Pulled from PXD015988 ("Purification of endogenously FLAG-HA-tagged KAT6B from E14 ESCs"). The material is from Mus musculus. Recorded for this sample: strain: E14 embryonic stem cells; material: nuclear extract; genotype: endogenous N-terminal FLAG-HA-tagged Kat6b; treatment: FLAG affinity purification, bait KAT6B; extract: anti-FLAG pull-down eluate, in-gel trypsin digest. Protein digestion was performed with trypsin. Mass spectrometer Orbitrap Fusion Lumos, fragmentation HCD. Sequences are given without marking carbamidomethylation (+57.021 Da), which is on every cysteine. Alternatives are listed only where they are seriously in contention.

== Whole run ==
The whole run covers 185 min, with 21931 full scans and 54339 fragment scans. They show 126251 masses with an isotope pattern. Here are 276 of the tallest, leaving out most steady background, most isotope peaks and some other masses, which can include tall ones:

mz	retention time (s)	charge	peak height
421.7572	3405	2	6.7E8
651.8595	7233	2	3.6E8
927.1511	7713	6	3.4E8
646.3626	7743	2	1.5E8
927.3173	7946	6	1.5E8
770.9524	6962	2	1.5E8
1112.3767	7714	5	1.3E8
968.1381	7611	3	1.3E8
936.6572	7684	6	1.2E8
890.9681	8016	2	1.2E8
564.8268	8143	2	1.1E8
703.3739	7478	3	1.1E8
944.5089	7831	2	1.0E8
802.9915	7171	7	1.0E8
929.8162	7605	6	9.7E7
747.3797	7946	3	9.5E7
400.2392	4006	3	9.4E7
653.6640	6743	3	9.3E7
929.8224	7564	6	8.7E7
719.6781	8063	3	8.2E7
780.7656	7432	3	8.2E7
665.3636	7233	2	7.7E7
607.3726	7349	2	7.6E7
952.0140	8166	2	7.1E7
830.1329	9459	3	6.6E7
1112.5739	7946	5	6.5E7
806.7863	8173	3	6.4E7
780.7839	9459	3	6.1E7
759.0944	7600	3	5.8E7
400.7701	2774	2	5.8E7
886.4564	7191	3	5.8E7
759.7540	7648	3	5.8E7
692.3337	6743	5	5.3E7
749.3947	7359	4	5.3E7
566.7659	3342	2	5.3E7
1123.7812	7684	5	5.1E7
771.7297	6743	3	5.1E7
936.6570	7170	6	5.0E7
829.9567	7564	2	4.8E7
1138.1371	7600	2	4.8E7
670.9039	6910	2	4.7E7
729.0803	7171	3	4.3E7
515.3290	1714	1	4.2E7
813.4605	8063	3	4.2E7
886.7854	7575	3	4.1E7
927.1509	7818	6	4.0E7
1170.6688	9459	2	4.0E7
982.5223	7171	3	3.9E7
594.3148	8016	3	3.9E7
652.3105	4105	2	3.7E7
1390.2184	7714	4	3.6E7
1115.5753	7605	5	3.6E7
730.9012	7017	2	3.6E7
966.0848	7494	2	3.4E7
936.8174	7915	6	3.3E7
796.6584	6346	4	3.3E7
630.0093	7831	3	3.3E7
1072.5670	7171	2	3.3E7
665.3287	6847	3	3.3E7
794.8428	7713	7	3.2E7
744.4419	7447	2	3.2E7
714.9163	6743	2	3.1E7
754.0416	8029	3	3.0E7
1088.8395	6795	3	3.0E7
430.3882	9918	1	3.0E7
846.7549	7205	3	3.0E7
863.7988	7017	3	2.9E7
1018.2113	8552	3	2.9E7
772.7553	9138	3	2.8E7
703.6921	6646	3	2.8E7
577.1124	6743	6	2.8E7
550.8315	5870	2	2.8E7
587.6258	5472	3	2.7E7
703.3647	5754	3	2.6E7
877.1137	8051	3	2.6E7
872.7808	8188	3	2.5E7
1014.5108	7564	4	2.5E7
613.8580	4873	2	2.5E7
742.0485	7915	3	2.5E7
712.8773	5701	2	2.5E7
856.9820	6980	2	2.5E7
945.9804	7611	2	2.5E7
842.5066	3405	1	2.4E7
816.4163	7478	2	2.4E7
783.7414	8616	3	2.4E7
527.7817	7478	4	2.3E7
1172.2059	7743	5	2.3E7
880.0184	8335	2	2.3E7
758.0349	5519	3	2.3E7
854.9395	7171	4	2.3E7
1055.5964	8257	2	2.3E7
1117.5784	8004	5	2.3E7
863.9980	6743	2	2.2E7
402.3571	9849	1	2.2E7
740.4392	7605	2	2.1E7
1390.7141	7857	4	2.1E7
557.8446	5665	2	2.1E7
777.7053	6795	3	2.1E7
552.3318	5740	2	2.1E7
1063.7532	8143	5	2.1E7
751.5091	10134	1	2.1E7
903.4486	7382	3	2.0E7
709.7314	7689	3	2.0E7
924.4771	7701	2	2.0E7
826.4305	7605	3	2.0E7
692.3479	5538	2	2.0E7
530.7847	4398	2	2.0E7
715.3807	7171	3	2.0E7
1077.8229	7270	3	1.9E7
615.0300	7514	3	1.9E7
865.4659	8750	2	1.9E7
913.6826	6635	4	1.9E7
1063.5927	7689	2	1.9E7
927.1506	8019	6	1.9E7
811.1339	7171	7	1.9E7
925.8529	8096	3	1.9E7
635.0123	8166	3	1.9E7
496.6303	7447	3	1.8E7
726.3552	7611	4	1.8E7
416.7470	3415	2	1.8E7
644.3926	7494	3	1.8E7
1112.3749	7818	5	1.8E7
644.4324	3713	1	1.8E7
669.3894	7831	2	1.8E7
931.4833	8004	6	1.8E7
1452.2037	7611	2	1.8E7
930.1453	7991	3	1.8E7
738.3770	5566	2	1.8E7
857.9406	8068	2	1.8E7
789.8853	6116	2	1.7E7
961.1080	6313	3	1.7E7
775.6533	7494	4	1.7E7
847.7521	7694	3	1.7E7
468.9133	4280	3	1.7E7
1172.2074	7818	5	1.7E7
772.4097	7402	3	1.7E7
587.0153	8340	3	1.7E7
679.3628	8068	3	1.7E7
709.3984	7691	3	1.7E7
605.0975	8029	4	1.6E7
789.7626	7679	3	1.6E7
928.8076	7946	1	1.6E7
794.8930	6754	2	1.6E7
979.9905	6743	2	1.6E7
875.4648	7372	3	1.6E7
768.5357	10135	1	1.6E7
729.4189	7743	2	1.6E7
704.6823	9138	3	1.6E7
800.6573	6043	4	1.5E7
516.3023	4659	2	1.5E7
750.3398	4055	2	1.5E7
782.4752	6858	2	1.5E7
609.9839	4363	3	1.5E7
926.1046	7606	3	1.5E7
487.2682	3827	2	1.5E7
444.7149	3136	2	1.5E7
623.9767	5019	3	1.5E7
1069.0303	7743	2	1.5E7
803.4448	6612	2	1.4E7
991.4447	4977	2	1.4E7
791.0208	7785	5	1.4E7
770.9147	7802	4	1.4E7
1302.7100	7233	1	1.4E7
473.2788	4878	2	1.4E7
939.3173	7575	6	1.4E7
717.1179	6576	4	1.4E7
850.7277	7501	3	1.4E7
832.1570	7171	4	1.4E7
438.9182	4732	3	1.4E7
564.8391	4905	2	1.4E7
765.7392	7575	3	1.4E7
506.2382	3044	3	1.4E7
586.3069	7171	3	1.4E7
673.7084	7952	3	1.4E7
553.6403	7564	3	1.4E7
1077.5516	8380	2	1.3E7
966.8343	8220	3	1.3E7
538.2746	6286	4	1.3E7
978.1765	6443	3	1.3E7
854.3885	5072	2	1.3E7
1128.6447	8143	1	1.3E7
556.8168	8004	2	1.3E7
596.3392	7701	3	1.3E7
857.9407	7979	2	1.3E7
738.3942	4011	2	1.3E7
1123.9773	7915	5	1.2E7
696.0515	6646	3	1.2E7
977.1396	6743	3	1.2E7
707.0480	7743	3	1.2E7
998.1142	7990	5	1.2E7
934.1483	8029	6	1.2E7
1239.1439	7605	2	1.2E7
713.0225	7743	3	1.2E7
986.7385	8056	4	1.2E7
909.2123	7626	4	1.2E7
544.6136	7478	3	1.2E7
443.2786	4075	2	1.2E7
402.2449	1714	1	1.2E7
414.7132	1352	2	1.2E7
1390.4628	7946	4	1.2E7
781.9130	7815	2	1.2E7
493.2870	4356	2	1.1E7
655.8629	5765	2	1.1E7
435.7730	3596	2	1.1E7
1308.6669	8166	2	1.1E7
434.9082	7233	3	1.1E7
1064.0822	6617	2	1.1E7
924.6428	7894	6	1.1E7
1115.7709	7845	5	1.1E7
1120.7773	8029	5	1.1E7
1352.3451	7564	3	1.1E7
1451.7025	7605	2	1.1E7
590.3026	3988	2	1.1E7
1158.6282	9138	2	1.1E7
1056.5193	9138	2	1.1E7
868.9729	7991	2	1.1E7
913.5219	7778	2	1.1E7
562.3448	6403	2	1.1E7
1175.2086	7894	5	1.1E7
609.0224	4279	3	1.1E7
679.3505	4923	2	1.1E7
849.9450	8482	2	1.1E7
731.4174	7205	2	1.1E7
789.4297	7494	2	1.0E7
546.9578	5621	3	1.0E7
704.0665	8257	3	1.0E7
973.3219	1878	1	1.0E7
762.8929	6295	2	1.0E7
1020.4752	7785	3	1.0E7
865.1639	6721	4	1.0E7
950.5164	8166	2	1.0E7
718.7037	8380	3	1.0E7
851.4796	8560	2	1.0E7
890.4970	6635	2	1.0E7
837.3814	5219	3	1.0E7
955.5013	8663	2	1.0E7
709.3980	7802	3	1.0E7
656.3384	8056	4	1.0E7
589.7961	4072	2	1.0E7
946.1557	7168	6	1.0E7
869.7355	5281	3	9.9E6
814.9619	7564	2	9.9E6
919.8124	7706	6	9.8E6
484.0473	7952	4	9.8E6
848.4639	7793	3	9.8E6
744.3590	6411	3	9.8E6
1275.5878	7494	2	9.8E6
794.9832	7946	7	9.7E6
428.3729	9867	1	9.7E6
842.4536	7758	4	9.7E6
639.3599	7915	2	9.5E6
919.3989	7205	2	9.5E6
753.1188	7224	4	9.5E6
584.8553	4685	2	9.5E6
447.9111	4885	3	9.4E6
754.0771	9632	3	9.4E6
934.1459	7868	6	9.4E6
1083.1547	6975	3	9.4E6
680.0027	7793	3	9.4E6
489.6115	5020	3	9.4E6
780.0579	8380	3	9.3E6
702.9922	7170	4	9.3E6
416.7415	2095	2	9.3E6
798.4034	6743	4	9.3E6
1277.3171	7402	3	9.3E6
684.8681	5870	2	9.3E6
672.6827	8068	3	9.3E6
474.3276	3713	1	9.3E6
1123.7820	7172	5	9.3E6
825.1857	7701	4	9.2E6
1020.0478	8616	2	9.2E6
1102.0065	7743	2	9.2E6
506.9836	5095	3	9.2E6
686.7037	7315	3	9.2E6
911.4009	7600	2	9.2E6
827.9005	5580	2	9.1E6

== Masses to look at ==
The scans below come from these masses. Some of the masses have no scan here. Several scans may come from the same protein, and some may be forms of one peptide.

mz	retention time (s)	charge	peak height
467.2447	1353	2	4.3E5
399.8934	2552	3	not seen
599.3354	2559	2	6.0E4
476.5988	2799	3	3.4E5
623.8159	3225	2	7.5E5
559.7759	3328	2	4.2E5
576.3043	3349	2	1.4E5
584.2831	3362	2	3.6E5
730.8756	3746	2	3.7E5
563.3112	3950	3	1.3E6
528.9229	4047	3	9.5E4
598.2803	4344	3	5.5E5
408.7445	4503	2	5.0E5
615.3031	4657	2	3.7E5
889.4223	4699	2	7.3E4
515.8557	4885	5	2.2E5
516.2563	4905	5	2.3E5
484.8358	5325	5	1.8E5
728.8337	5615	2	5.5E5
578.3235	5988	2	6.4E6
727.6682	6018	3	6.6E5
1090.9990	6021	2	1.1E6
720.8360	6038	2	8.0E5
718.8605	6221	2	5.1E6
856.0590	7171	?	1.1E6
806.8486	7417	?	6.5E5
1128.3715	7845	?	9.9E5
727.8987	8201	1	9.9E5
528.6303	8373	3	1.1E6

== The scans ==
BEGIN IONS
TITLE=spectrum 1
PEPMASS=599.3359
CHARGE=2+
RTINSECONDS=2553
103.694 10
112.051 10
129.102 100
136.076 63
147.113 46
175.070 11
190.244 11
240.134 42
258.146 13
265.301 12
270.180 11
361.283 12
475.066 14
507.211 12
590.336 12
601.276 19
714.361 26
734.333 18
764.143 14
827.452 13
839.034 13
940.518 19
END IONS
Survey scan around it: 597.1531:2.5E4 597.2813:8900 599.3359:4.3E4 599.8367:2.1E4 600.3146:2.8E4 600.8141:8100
Annotation: 147.113 is y1; 601.276 is y5; 714.361 is y6; 827.452 is y7; 940.518 is y8; 258.146 is b2; 129.102 is y1-H2O; 240.134 is b2-H2O; 590.336 is prec-H2O^2
Proposed peptide: EKLILGHMEK (confident)
Protein: Histone acetyltransferase KAT6B (Kat6b, Q8BRB7)

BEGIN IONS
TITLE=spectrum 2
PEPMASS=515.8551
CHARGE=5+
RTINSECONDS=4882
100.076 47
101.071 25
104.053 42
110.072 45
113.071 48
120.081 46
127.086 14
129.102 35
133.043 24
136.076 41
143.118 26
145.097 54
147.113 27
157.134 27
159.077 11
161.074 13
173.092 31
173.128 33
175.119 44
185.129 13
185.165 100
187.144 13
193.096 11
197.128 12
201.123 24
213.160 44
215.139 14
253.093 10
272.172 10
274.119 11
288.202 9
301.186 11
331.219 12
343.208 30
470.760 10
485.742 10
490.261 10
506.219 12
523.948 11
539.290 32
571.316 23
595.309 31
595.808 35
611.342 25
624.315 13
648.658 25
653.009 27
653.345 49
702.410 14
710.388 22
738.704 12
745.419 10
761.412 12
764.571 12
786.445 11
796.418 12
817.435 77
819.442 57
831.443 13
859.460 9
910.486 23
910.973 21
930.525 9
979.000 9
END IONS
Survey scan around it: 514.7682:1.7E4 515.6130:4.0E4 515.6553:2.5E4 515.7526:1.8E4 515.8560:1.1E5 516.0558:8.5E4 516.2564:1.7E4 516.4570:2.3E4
Annotation: 175.119 is y1; 331.219 is y2; 470.760 is y7^2; 539.290 is y8^2; 710.388 is y11^2; 910.486 is y15^2; 653.009 is y16^3; 738.704 is y18^3; 173.092 is b2; 145.097 is a2; 101.071 is Q immonium; 104.053 is M immonium; 110.072 is H immonium; 133.043 is C(cam) immonium; 653.345 is y16^3 isotope
Proposed peptide: ATGMCPHDIATTLQHLHMIDRR as its M+1 isotope (fairly confident)
Protein: Histone acetyltransferase KAT6B (Kat6b, Q8BRB7)

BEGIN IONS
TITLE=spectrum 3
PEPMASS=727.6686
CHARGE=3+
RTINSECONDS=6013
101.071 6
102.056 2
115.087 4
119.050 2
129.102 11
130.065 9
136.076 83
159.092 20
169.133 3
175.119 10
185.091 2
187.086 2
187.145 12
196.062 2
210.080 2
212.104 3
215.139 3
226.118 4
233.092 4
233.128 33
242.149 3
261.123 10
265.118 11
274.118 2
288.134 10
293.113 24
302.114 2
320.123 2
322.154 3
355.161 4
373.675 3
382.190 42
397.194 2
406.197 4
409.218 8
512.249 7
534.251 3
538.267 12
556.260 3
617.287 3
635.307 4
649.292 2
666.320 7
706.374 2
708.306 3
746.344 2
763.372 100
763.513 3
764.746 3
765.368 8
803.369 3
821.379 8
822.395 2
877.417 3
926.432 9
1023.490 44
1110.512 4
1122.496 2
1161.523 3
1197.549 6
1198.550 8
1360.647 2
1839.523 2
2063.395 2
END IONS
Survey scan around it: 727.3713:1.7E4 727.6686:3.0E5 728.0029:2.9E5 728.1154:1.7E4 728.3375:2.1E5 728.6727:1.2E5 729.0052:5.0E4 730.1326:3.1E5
Annotation: 175.119 is y1; 409.218 is y3; 538.267 is y4; 666.320 is y5; 763.372 is y6; 382.190 is y6^2; 926.432 is y7; 1023.490 is y8; 512.249 is y8^2; 1110.512 is y9; 1197.549 is y10; 293.113 is b2; 406.197 is b3; 534.251 is b4; 635.307 is b5; 821.379 is b6; 261.123 is y4-NH3^2; 649.292 is y5-NH3; 746.344 is y6-NH3; 373.675 is y6-NH3^2; 617.287 is b5-H2O; 803.369 is b6-H2O; 265.118 is a2; 185.091 is internal SP; 226.118 is internal PQ; 242.149 is internal IQ; 288.134 is internal TW; 355.161 is internal PQE; 101.071 is Q immonium; 102.056 is E immonium; 136.076 is Y immonium; 159.092 is W immonium; 1198.550 is y10 isotope
Proposed peptide: YEIQTWYSSPYPQEYAR (confident)
Protein: Histone acetyltransferase KAT6B (Kat6b, Q8BRB7)

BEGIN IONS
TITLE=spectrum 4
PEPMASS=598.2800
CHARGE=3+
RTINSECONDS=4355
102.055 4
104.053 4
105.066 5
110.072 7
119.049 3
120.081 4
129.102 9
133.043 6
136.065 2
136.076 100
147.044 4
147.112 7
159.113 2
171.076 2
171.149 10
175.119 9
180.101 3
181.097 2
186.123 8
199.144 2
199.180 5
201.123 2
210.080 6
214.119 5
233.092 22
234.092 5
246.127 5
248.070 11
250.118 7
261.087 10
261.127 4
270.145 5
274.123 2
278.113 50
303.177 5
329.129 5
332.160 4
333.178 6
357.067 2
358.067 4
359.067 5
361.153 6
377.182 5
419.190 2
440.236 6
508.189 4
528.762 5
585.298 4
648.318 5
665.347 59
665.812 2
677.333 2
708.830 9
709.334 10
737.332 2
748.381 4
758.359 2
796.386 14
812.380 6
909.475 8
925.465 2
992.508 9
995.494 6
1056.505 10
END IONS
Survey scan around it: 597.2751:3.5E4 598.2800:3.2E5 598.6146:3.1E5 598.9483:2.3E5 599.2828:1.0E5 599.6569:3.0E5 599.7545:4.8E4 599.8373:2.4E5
Annotation: 175.119 is y1; 303.177 is y2; 440.236 is y3; 665.347 is y5; 333.178 is y5^2; 796.386 is y6; 909.475 is y7; 1056.505 is y8; 528.762 is y8^2; 585.298 is y9^2; 708.830 is y11^2; 758.359 is y12^2; 278.113 is b2; 377.182 is b3; 737.332 is b6; 648.318 is y5-NH3; 992.508 is y8-CH4SO; 261.087 is b2-NH3; 250.118 is a2; 709.334 is a6; 186.123 is internal NV-CO; 214.119 is internal NV; 246.127 is internal CI-CO; 248.070 is internal SC; 261.127 is internal IM[Oxidation]; 274.123 is internal CI; 361.153 is internal SCI; 508.189 is internal SCIM[Oxidation]; 104.053 is M immonium; 110.072 is H immonium; 133.043 is C(cam) immonium; 136.076 is Y immonium
Proposed peptide: YNVSCIM[Oxidation]IMPQHQR (fairly confident)
Protein: Histone acetyltransferase KAT6B (Kat6b, Q8BRB7)

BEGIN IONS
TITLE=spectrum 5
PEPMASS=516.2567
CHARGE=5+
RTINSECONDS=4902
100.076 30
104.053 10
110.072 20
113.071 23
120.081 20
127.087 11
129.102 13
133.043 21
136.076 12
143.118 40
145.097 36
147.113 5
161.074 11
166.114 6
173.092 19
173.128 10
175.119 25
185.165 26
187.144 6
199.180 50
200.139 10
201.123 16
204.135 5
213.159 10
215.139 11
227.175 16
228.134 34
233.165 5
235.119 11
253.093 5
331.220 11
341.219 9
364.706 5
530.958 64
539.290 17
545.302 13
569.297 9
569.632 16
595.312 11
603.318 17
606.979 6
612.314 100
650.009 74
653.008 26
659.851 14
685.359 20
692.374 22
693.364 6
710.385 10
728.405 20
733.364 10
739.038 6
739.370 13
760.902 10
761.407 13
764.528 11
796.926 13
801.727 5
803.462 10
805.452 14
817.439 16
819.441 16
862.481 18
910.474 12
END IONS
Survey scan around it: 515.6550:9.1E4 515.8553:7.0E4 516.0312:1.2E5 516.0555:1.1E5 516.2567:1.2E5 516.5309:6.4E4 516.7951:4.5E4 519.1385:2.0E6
Annotation: 175.119 is y1; 331.220 is y2; 166.114 is y2^2; 539.290 is y8^2; 603.318 is y9^2; 659.851 is y10^2; 710.385 is y11^2; 760.902 is y12^2; 910.474 is y15^2; 653.008 is y16^3; 685.359 is y17^3; 173.092 is b2; 145.097 is a2; 104.053 is M immonium; 110.072 is H immonium; 133.043 is C(cam) immonium; 761.407 is y12^2 isotope
Proposed peptide: ATGMCPHDIATTLQHLHMIDRR as its M+3 isotope (confident)
Protein: Histone acetyltransferase KAT6B (Kat6b, Q8BRB7)

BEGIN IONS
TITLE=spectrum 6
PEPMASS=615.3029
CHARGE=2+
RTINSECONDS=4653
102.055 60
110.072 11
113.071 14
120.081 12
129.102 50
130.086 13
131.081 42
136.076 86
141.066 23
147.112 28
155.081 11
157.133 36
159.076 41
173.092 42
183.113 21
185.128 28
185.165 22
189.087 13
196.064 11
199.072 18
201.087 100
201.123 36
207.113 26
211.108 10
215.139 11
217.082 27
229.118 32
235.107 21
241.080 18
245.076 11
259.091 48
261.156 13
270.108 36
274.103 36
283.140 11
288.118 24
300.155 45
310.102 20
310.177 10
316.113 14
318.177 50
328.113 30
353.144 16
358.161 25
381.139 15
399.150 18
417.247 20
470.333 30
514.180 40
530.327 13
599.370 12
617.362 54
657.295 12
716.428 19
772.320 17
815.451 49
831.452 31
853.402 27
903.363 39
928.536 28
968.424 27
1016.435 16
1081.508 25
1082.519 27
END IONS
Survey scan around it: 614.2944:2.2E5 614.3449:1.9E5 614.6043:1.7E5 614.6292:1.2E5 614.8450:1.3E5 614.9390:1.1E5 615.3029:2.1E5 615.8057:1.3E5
Annotation: 147.112 is y1; 261.156 is y2; 318.177 is y3; 417.247 is y4; 530.327 is y5; 617.362 is y6; 716.428 is y7; 831.452 is y8; 241.080 is b2; 328.113 is b3; 399.150 is b4; 514.180 is b5; 129.102 is y1-H2O; 130.086 is y1-NH3; 310.102 is b3-H2O; 381.139 is b4-H2O; 270.108 is internal ESA-H2O; 274.103 is internal SAD; 288.118 is internal ESA; 102.055 is E immonium
Proposed peptide: [Gln->pyro-Glu]-QESADVSLVGNK (confident)
Protein: Histone acetyltransferase KAT6B (Kat6b, Q8BRB7)

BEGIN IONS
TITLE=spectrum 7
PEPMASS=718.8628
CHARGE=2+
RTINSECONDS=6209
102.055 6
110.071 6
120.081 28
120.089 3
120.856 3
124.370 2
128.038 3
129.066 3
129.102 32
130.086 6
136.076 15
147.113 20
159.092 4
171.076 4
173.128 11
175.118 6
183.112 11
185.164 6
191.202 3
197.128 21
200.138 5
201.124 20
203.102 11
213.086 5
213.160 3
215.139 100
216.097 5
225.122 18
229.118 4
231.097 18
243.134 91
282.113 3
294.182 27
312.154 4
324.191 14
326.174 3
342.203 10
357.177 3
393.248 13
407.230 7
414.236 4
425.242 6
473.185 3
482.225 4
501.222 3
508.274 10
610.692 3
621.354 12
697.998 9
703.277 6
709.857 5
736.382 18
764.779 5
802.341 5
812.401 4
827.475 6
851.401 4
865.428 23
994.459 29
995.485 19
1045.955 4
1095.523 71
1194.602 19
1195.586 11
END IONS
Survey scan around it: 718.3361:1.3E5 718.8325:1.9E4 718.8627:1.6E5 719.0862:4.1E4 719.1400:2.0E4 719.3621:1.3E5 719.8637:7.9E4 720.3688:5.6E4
Annotation: 147.113 is y1; 294.182 is y2; 393.248 is y3; 508.274 is y4; 621.354 is y5; 736.382 is y6; 865.428 is y7; 994.459 is y8; 1095.523 is y9; 1194.602 is y10; 243.134 is b2; 342.203 is b3; 129.102 is y1-H2O; 130.086 is y1-NH3; 225.122 is b2-H2O; 324.191 is b3-H2O; 425.242 is b4-H2O; 102.055 is a1; 215.139 is a2; 709.857 is prec-H2O^2; 173.128 is internal VT-CO; 183.112 is internal VT-H2O; 185.164 is internal LV-CO; 201.124 is internal VT; 203.102 is internal TE-CO; 213.086 is internal TE-H2O; 213.160 is internal LV; 229.118 is internal DL; 231.097 is internal TE; 473.185 is internal EDLD; 120.081 is F immonium
Proposed peptide: ELVTEEDLDVFK (confident)
Protein: Histone acetyltransferase KAT6B (Kat6b, Q8BRB7)

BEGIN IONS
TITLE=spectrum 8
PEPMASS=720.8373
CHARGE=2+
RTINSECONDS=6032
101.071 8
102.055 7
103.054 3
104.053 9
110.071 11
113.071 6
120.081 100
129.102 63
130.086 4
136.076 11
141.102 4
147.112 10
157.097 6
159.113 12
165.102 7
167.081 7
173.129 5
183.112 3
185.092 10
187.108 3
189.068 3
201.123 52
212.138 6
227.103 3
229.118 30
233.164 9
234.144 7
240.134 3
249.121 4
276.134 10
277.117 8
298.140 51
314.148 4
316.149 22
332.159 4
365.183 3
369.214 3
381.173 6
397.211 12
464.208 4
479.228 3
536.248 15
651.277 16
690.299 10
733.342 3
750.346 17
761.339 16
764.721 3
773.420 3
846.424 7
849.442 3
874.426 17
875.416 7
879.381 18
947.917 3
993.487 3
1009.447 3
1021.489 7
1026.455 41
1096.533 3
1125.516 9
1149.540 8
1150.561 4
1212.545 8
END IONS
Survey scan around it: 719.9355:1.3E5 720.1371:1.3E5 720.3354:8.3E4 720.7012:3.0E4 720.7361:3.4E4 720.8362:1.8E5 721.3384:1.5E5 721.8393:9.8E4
Annotation: 147.112 is y1; 234.144 is y2; 365.183 is y3; 479.228 is y4; 536.248 is y5; 651.277 is y6; 750.346 is y7; 879.381 is y8; 1026.455 is y9; 1125.516 is y10; 1212.545 is y11; 229.118 is b2; 316.149 is b3; 129.102 is y1-H2O; 130.086 is y1-NH3; 298.140 is b3-H2O; 397.211 is b4-H2O; 201.123 is a2; 159.113 is internal SV-CO; 187.108 is internal SV; 249.121 is internal FE-CO; 277.117 is internal FE; 102.055 is E immonium; 104.053 is M immonium; 120.081 is F immonium
Proposed peptide: DLSVFEVDGNMSK (confident)
Protein: Histone acetyltransferase KAT6B (Kat6b, Q8BRB7)

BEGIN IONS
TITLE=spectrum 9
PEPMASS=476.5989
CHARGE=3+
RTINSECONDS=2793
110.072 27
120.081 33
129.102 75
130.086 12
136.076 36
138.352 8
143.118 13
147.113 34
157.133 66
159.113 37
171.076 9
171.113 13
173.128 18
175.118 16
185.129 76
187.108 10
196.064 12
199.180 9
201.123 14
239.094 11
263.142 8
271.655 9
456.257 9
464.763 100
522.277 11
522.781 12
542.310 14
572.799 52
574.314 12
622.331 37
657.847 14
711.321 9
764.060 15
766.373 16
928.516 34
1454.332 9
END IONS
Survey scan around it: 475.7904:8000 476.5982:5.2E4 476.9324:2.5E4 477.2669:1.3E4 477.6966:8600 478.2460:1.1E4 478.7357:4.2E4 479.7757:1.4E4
Annotation: 147.113 is y1; 574.314 is y6; 928.516 is y9; 464.763 is y9^2; 522.277 is y10^2; 572.799 is y11^2; 622.331 is y12^2; 657.847 is y13^2; 185.129 is b2; 129.102 is y1-H2O; 130.086 is y1-NH3; 456.257 is y9-NH3^2; 157.133 is a2; 143.118 is internal AV-CO; 171.113 is internal AV; 173.128 is internal VT-CO; 201.123 is internal VT; 522.781 is y10^2 isotope
Proposed peptide: LAVTDPTRPGATTK (confident)
Protein: Histone acetyltransferase KAT6B (Kat6b, Q8BRB7)

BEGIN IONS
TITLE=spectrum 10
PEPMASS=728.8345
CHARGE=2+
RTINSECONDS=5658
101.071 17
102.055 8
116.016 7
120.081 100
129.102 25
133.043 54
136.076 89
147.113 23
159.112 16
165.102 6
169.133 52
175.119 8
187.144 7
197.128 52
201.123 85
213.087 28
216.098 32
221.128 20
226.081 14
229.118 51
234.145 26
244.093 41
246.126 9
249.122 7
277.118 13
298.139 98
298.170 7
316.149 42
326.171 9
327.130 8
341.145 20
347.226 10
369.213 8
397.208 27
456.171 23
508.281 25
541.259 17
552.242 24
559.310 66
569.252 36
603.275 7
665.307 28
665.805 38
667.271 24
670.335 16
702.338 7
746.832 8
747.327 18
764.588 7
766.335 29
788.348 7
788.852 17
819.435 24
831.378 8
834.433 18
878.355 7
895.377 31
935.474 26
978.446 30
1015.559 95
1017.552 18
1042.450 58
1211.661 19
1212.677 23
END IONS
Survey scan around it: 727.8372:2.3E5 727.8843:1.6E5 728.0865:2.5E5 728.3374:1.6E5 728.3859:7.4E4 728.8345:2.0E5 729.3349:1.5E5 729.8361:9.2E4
Relative to scan 8, this peptide measures about 15.99 Da heavier. Recurring here: scan 8's b2, b3, y1 and y2. Shifted by that mass: that scan's y5 to 552.242, y6 to 667.271, y7 to 766.335, y8 to 895.377, y9 to 1042.450.
Annotation: 147.113 is y1; 234.145 is y2; 552.242 is y5; 667.271 is y6; 766.335 is y7; 895.377 is y8; 1042.450 is y9; 229.118 is b2; 316.149 is b3; 129.102 is y1-H2O; 603.275 is y6-CH4SO; 702.338 is y7-CH4SO; 831.378 is y8-CH4SO; 878.355 is y8-NH3; 978.446 is y9-CH4SO; 298.139 is b3-H2O; 397.208 is b4-H2O; 201.123 is a2; 102.055 is E immonium; 120.081 is F immonium
Proposed peptide: DLSVFEVDGNM[Oxidation]SK (confident)
Protein: Histone acetyltransferase KAT6B (Kat6b, Q8BRB7)

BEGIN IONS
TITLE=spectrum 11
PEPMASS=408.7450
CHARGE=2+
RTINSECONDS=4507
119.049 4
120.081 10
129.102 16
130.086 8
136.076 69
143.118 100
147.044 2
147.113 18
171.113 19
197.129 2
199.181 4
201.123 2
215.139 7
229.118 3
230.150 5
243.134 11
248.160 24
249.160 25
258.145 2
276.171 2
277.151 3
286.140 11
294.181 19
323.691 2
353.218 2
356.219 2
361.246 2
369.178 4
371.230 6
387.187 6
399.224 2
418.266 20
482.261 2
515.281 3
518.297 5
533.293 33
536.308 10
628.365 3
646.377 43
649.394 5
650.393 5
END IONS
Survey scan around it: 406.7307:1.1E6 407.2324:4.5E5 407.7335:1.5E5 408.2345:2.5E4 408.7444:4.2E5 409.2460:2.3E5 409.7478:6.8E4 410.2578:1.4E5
Annotation: 147.113 is y1; 248.160 is y2; 361.246 is y3; 418.266 is y4; 533.293 is y5; 646.377 is y6; 323.691 is y6^2; 171.113 is b2; 399.224 is b4; 129.102 is y1-H2O; 130.086 is y1-NH3; 230.150 is y2-H2O; 201.123 is y4-NH3^2; 515.281 is y5-H2O; 258.145 is y5-H2O^2; 628.365 is y6-H2O; 371.230 is y7-H2O^2; 143.118 is a2; 197.129 is internal LT-H2O; 215.139 is internal LT; 229.118 is internal ID; 286.140 is internal IDG; 387.187 is internal DGLT
Proposed peptide: GLIDGLTK (confident)
Protein: Histone acetyltransferase KAT6B (Kat6b, Q8BRB7) (or a close relative)

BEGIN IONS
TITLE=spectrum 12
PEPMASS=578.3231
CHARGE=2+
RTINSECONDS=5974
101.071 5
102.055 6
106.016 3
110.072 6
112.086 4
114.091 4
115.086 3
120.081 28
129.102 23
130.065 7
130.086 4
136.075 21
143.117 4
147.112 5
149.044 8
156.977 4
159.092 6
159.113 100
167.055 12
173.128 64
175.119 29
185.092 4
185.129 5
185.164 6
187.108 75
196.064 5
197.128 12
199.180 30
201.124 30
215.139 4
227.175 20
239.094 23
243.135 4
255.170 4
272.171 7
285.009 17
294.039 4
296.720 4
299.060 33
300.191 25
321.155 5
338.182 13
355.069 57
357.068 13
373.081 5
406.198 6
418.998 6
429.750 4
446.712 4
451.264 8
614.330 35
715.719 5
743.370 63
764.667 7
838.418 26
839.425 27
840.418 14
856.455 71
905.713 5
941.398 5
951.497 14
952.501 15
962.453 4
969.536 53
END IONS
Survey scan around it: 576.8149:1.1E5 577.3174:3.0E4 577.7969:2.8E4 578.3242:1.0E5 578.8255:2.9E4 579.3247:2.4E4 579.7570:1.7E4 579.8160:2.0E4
Annotation: 175.119 is y1; 338.182 is y2; 451.264 is y3; 614.330 is y4; 743.370 is y5; 856.455 is y6; 969.536 is y7; 187.108 is b2; 300.191 is b3; 321.155 is y2-NH3; 839.425 is y6-NH3; 159.113 is a2; 199.180 is internal IL-CO; 215.139 is internal LE-CO; 227.175 is internal IL; 243.135 is internal LE; 406.198 is internal LEY; 102.055 is E immonium; 112.086 is R-NH3 immonium; 136.075 is Y immonium
Proposed peptide: SVILEYLYR (confident)
Protein: Histone acetyltransferase KAT6B (Kat6b, Q8BRB7)

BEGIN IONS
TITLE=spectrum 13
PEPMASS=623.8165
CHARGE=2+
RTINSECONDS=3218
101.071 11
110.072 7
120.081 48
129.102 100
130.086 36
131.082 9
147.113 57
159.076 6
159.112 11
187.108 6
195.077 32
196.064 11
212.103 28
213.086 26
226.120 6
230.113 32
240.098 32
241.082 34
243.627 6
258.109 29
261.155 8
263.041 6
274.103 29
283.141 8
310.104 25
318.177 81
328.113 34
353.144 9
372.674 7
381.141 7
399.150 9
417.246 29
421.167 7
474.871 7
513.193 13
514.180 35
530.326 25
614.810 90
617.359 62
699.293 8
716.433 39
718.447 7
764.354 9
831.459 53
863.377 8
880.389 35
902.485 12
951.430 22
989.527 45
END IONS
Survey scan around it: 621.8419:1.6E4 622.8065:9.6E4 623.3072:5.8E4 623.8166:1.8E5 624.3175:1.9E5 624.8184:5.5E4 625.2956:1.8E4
Relative to scan 6, the neutral mass is about 17.03 Da heavier. Shared peaks include that scan's y1, y2, y3, y4, y5, y6, y7 and y8. Shifted by that mass: that scan's b2 to 258.109.
Annotation: 147.113 is y1; 261.155 is y2; 318.177 is y3; 417.246 is y4; 530.326 is y5; 617.359 is y6; 716.433 is y7; 831.459 is y8; 902.485 is y9; 989.527 is y10; 258.109 is b2; 129.102 is y1-H2O; 130.086 is y1-NH3; 240.098 is b2-H2O; 241.082 is b2-NH3; 328.113 is b3-NH3; 399.150 is b4-NH3; 513.193 is b5-H2O; 514.180 is b5-NH3; 699.293 is b7-H2O; 101.071 is a1; 230.113 is a2; 614.810 is prec-H2O^2; 131.082 is internal SA-CO; 159.076 is internal SA; 159.112 is internal VS-CO; 187.108 is internal VS; 274.103 is internal SAD
Proposed peptide: QESADVSLVGNK (confident)
Protein: Histone acetyltransferase KAT6B (Kat6b, Q8BRB7)

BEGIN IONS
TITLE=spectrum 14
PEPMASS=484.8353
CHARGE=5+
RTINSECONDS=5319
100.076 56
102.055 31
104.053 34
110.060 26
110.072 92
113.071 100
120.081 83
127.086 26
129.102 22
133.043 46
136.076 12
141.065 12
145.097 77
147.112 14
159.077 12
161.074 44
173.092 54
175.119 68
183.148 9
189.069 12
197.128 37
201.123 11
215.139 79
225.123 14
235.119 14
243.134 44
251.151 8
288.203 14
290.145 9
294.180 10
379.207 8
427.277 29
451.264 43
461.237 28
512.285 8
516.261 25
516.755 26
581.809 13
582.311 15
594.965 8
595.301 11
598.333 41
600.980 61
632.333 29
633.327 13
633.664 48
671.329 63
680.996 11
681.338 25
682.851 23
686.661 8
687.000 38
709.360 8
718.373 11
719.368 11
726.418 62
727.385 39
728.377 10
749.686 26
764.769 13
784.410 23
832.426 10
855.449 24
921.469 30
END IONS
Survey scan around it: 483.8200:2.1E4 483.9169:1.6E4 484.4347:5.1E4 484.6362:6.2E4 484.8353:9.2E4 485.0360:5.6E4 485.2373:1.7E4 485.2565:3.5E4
Annotation: 175.119 is y1; 290.145 is y2; 671.329 is y5; 784.410 is y6; 921.469 is y7; 461.237 is y7^2; 581.809 is y9^2; 632.333 is y10^2; 682.851 is y11^2; 718.373 is y12^2; 832.426 is y14^2; 600.980 is y15^3; 633.327 is y16^3; 686.661 is y17^3; 173.092 is b2; 516.261 is y4-H2O; 516.755 is y8-NH3^2; 709.360 is y12-H2O^2; 145.097 is a2; 379.207 is internal LQH; 104.053 is M immonium; 110.072 is H immonium; 133.043 is C(cam) immonium; 582.311 is y9^2 isotope; 633.664 is y16^3 isotope; 687.000 is y17^3 isotope
Proposed peptide: ATGMCPHDIATTLQHLHMIDR as its M+2 isotope (confident)
Protein: Histone acetyltransferase KAT6B (Kat6b, Q8BRB7)

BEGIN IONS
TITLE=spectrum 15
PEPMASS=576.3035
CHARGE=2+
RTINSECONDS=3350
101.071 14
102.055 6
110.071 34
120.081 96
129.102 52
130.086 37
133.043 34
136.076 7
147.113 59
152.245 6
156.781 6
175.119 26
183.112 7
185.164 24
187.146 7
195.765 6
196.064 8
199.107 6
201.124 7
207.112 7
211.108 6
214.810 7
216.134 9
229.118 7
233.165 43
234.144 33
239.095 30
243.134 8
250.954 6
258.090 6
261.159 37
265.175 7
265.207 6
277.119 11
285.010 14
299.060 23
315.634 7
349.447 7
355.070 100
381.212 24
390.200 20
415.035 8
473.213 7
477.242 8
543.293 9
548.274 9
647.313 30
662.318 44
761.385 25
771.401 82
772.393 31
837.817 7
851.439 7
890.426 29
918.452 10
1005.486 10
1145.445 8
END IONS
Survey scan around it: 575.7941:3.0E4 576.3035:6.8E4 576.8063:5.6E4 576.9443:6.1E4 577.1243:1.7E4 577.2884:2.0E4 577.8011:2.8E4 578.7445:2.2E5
Annotation: 147.113 is y1; 234.144 is y2; 381.212 is y3; 851.439 is y7; 543.293 is b5; 771.401 is b7; 918.452 is b8; 1005.486 is b9; 129.102 is y1-H2O; 130.086 is y1-NH3; 216.134 is y2-H2O; 102.055 is E immonium; 120.081 is F immonium
Proposed peptide: SRGEIIDFSK (fairly confident)
Protein: Histone acetyltransferase KAT6B (Kat6b, Q8BRB7)

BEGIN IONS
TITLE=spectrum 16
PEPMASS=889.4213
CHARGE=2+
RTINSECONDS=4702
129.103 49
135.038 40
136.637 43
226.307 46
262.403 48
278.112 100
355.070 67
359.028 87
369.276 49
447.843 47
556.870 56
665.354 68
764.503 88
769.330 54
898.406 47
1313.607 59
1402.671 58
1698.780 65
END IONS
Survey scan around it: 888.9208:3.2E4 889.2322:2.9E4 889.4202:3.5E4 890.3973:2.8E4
Annotation: 665.354 is y5; 1313.607 is y10; 278.112 is b2
Proposed peptide: YNVSCIMIMPQHQR as its M+1 isotope (tentative)
Protein: Histone acetyltransferase KAT6B (Kat6b, Q8BRB7), if the peptide is right

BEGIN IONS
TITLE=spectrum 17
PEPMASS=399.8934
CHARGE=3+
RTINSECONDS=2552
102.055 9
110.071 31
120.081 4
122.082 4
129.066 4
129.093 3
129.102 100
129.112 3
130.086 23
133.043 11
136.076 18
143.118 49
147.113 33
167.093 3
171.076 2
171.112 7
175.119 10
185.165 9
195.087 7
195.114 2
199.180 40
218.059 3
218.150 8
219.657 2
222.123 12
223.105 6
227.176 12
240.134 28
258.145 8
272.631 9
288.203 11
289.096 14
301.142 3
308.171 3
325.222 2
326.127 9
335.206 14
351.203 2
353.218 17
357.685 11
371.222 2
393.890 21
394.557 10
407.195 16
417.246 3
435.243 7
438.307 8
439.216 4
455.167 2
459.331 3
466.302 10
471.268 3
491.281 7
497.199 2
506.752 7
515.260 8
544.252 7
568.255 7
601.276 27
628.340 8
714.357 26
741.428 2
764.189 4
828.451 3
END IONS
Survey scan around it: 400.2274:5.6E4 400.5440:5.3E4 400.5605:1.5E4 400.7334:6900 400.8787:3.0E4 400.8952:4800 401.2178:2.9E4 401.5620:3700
Same neutral mass as scan 1, in a different charge state and at about the same time. The peaks in common include scan 1's b2, y1, y5 and y6.
Annotation: 147.113 is y1; 407.195 is y3; 544.252 is y4; 272.631 is y4^2; 601.276 is y5; 301.142 is y5^2; 714.357 is y6; 357.685 is y6^2; 258.145 is b2; 371.222 is b3; 129.102 is y1-H2O; 130.086 is y1-NH3; 240.134 is b2-H2O; 353.218 is b3-H2O; 466.302 is b4-H2O; 102.055 is a1; 393.890 is prec-H2O^3; 308.171 is internal LGH; 326.127 is internal GHM; 455.167 is internal GHME; 110.071 is H immonium
Proposed peptide: EKLILGHMEK (confident)
Protein: Histone acetyltransferase KAT6B (Kat6b, Q8BRB7)

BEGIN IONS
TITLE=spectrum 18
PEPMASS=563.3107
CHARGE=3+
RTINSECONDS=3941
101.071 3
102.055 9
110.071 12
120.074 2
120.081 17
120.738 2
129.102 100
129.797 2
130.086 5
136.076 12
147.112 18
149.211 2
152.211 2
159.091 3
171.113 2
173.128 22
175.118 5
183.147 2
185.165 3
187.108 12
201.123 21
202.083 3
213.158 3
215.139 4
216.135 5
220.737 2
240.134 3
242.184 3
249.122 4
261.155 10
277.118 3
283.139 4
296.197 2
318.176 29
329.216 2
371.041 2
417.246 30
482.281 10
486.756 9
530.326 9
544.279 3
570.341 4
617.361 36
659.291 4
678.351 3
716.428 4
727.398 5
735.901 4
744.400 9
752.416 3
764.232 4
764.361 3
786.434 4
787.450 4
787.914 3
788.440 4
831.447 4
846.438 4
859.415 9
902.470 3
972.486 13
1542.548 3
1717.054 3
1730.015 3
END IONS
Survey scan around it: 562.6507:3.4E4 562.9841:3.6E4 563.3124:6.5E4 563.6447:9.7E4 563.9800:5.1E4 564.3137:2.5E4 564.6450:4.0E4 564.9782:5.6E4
Relative to scan 13, the neutral mass is about 441.29 Da heavier. The peaks in common include that scan's y1, y2, y3, y4, y5, y6, y7 and y8.
Annotation: 147.112 is y1; 261.155 is y2; 318.176 is y3; 417.246 is y4; 530.326 is y5; 617.361 is y6; 716.428 is y7; 831.447 is y8; 744.400 is y14^2; 787.914 is y15^2; 201.123 is b2; 786.434 is b7; 972.486 is b9; 486.756 is b9^2; 129.102 is y1-H2O; 130.086 is y1-NH3; 735.901 is y14-NH3^2; 296.197 is b3-H2O; 173.128 is a2; 185.165 is internal LV-CO; 187.108 is internal VS; 213.158 is internal LV; 242.184 is internal IK; 329.216 is internal SIK; 101.071 is Q immonium; 102.055 is E immonium
Proposed peptide: ISIKQESADVSLVGNK (confident)
Protein: Histone acetyltransferase KAT6B (Kat6b, Q8BRB7)

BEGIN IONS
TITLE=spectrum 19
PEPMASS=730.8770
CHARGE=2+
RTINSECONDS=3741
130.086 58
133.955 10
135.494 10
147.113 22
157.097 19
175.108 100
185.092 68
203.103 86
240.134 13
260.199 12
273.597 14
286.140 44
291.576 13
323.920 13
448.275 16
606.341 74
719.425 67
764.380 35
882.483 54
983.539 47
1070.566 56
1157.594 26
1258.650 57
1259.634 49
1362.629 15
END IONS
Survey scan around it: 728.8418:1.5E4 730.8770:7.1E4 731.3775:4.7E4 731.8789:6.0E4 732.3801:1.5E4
Annotation: 147.113 is y1; 260.199 is y2; 448.275 is y4; 606.341 is y6; 719.425 is y7; 882.483 is y8; 983.539 is y9; 1070.566 is y10; 1157.594 is y11; 1258.650 is y12; 203.103 is b2; 130.086 is y1-NH3; 185.092 is b2-H2O; 286.140 is b3-H2O; 175.108 is a2
Proposed peptide: TTTSSTYISASTLK (confident)
Protein: Histone acetyltransferase KAT6B (Kat6b, Q8BRB7)

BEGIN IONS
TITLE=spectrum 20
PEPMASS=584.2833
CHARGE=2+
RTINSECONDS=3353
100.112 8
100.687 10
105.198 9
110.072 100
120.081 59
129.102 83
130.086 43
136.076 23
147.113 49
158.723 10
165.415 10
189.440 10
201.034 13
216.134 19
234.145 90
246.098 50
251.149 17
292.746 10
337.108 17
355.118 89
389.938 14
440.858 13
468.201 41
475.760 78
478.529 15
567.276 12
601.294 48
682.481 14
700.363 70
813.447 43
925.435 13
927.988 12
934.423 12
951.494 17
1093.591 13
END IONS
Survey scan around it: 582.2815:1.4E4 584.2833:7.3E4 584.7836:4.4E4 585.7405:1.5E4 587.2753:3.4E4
Annotation: 147.113 is y1; 234.145 is y2; 601.294 is y5; 700.363 is y6; 813.447 is y7; 475.760 is y8^2; 355.118 is b3; 468.201 is b4; 567.276 is b5; 934.423 is b8; 129.102 is y1-H2O; 130.086 is y1-NH3; 216.134 is y2-H2O; 337.108 is b3-H2O; 251.149 is internal HL; 110.072 is H immonium; 120.081 is F immonium; 136.076 is Y immonium
Proposed peptide: GCHLVGYFSK (confident)
Protein: Histone acetyltransferase KAT6B (Kat6b, Q8BRB7) (or a close relative)

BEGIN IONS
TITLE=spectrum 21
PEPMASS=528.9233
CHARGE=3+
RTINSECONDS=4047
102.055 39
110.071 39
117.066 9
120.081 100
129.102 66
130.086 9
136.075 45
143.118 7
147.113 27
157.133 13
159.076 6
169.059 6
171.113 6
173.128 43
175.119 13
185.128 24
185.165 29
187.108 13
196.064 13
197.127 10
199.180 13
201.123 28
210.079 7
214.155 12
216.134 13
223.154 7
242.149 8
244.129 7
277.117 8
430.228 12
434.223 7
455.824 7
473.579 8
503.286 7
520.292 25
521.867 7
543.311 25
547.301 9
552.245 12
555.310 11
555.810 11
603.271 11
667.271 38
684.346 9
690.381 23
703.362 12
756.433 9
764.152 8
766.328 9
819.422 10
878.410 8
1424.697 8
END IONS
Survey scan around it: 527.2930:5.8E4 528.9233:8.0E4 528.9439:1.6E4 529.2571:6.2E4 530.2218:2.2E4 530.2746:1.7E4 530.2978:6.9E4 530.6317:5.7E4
Compared with scan 10, the neutral mass is about 128.09 Da heavier. Recurring here: scan 10's y1, y5 and y6.
Annotation: 147.113 is y1; 552.245 is y5; 667.271 is y6; 244.129 is b2; 543.311 is b5; 690.381 is b6; 819.422 is b7; 129.102 is y1-H2O; 130.086 is y1-NH3; 603.271 is y6-CH4SO; 216.134 is a2; 102.055 is E immonium; 120.081 is F immonium
Proposed peptide: KDLSVFEVDGNM[Oxidation]SK (confident)
Protein: Histone acetyltransferase KAT6B (Kat6b, Q8BRB7)

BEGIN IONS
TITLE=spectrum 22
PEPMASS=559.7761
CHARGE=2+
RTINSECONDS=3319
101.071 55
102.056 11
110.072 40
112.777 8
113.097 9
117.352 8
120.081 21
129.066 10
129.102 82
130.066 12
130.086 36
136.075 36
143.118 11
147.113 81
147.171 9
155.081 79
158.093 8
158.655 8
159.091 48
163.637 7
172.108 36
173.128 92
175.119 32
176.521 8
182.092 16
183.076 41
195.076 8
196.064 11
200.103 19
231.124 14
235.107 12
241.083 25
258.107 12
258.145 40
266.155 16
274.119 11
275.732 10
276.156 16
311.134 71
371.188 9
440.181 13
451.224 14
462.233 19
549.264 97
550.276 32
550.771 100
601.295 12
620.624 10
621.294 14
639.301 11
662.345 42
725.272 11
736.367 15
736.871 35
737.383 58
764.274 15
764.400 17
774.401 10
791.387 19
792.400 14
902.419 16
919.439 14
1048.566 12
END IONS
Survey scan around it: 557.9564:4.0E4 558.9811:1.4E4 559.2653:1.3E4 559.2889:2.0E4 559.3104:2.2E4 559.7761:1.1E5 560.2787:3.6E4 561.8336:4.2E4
Annotation: 147.113 is y1; 276.156 is y2; 462.233 is y3; 549.264 is y4; 662.345 is y5; 791.387 is y6; 919.439 is y7; 200.103 is b2; 129.102 is y1-H2O; 130.086 is y1-NH3; 258.145 is y2-H2O; 902.419 is y7-NH3; 451.224 is y7-H2O^2; 182.092 is b2-H2O; 183.076 is b2-NH3; 311.134 is b3-NH3; 440.181 is b4-NH3; 639.301 is b6-H2O; 101.071 is a1; 172.108 is a2; 550.771 is prec-H2O^2; 258.107 is internal QE; 274.119 is internal SW; 371.188 is internal QEL; 102.056 is E immonium; 159.091 is W immonium
Proposed peptide: QAQELSWEK (confident)
Protein: Histone acetyltransferase KAT6B (Kat6b, Q8BRB7)

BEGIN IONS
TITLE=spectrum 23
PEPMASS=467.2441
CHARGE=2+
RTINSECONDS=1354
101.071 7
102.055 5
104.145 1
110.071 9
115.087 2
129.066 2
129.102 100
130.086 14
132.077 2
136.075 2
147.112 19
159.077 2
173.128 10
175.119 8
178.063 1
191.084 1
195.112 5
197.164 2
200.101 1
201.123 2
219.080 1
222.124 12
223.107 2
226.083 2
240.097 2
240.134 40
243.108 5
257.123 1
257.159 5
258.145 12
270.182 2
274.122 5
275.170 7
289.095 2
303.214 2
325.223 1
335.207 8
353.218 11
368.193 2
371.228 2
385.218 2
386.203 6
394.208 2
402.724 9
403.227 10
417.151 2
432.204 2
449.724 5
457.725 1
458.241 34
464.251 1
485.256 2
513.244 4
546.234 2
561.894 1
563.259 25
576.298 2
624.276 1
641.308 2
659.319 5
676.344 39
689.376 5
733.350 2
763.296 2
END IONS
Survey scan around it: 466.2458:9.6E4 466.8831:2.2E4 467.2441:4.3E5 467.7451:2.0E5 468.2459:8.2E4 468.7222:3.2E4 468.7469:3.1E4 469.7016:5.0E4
Annotation: 147.112 is y1; 275.170 is y2; 403.227 is y3; 563.259 is y4; 676.344 is y5; 402.724 is y6^2; 258.145 is b2; 371.228 is b3; 659.319 is b5; 129.102 is y1-H2O; 130.086 is y1-NH3; 257.159 is y2-H2O; 385.218 is y3-H2O; 386.203 is y3-NH3; 546.234 is y4-NH3; 394.208 is y6-NH3^2; 240.134 is b2-H2O; 353.218 is b3-H2O; 513.244 is b4-H2O; 641.308 is b5-H2O; 102.055 is a1; 458.241 is prec-H2O^2; 257.123 is internal QQ; 274.122 is internal LC; 289.095 is internal CQ; 417.151 is internal CQQ; 101.071 is Q immonium
Proposed peptide: EKLCQQK (confident)
Protein: Histone acetyltransferase KAT6B (Kat6b, Q8BRB7)

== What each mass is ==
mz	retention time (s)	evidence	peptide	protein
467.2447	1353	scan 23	EKLCQQK	Kat6b
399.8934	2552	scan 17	EKLILGHMEK	Kat6b
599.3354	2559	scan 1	EKLILGHMEK	Kat6b
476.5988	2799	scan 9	LAVTDPTRPGATTK	Kat6b
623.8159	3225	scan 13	QESADVSLVGNK	Kat6b
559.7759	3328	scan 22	QAQELSWEK	Kat6b
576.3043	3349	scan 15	SRGEIIDFSK	Kat6b
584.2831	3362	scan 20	GCHLVGYFSK	Kat6b (or a close relative)
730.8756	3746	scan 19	TTTSSTYISASTLK	Kat6b
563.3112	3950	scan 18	ISIKQESADVSLVGNK	Kat6b
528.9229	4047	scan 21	KDLSVFEVDGNM[Oxidation]SK	Kat6b
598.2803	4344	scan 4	YNVSCIM[Oxidation]IMPQHQR	Kat6b
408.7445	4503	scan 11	GLIDGLTK	Kat6b (or a close relative)
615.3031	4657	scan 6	[Gln->pyro-Glu]-QESADVSLVGNK	Kat6b
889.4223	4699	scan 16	YNVSCIMIMPQHQR as its M+1 isotope (only a guess)	Kat6b, if the peptide is right
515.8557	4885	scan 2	ATGMCPHDIATTLQHLHMIDRR as its M+1 isotope	Kat6b
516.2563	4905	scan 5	ATGMCPHDIATTLQHLHMIDRR as its M+3 isotope	Kat6b
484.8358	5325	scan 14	ATGMCPHDIATTLQHLHMIDR as its M+2 isotope	Kat6b
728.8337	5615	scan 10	DLSVFEVDGNM[Oxidation]SK	Kat6b
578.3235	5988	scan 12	SVILEYLYR	Kat6b
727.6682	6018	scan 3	YEIQTWYSSPYPQEYAR	Kat6b
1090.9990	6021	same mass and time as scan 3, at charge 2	YEIQTWYSSPYPQEYAR	Kat6b
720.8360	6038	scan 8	DLSVFEVDGNMSK	Kat6b
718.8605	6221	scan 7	ELVTEEDLDVFK	Kat6b
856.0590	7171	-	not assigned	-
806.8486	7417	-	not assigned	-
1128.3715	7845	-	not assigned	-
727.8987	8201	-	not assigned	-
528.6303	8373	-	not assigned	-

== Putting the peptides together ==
- Scans 1, 2, 3, 4, 5, 6, 7, 8, 9, 10, 11, 12, 13, 14, 15, 17, 18, 19, 20, 21, 22 and 23: 18 peptides of Histone acetyltransferase KAT6B (Kat6b, Q8BRB7). These scans cover residues 400-427, 434-441, 452-461, 488-524, 546-562, 603-616, 654-684, 726-734, 748-769 and 779-788 of its 1872 residues. 2 of the peptides could also come from a close relative. Scan 16 may belong here too.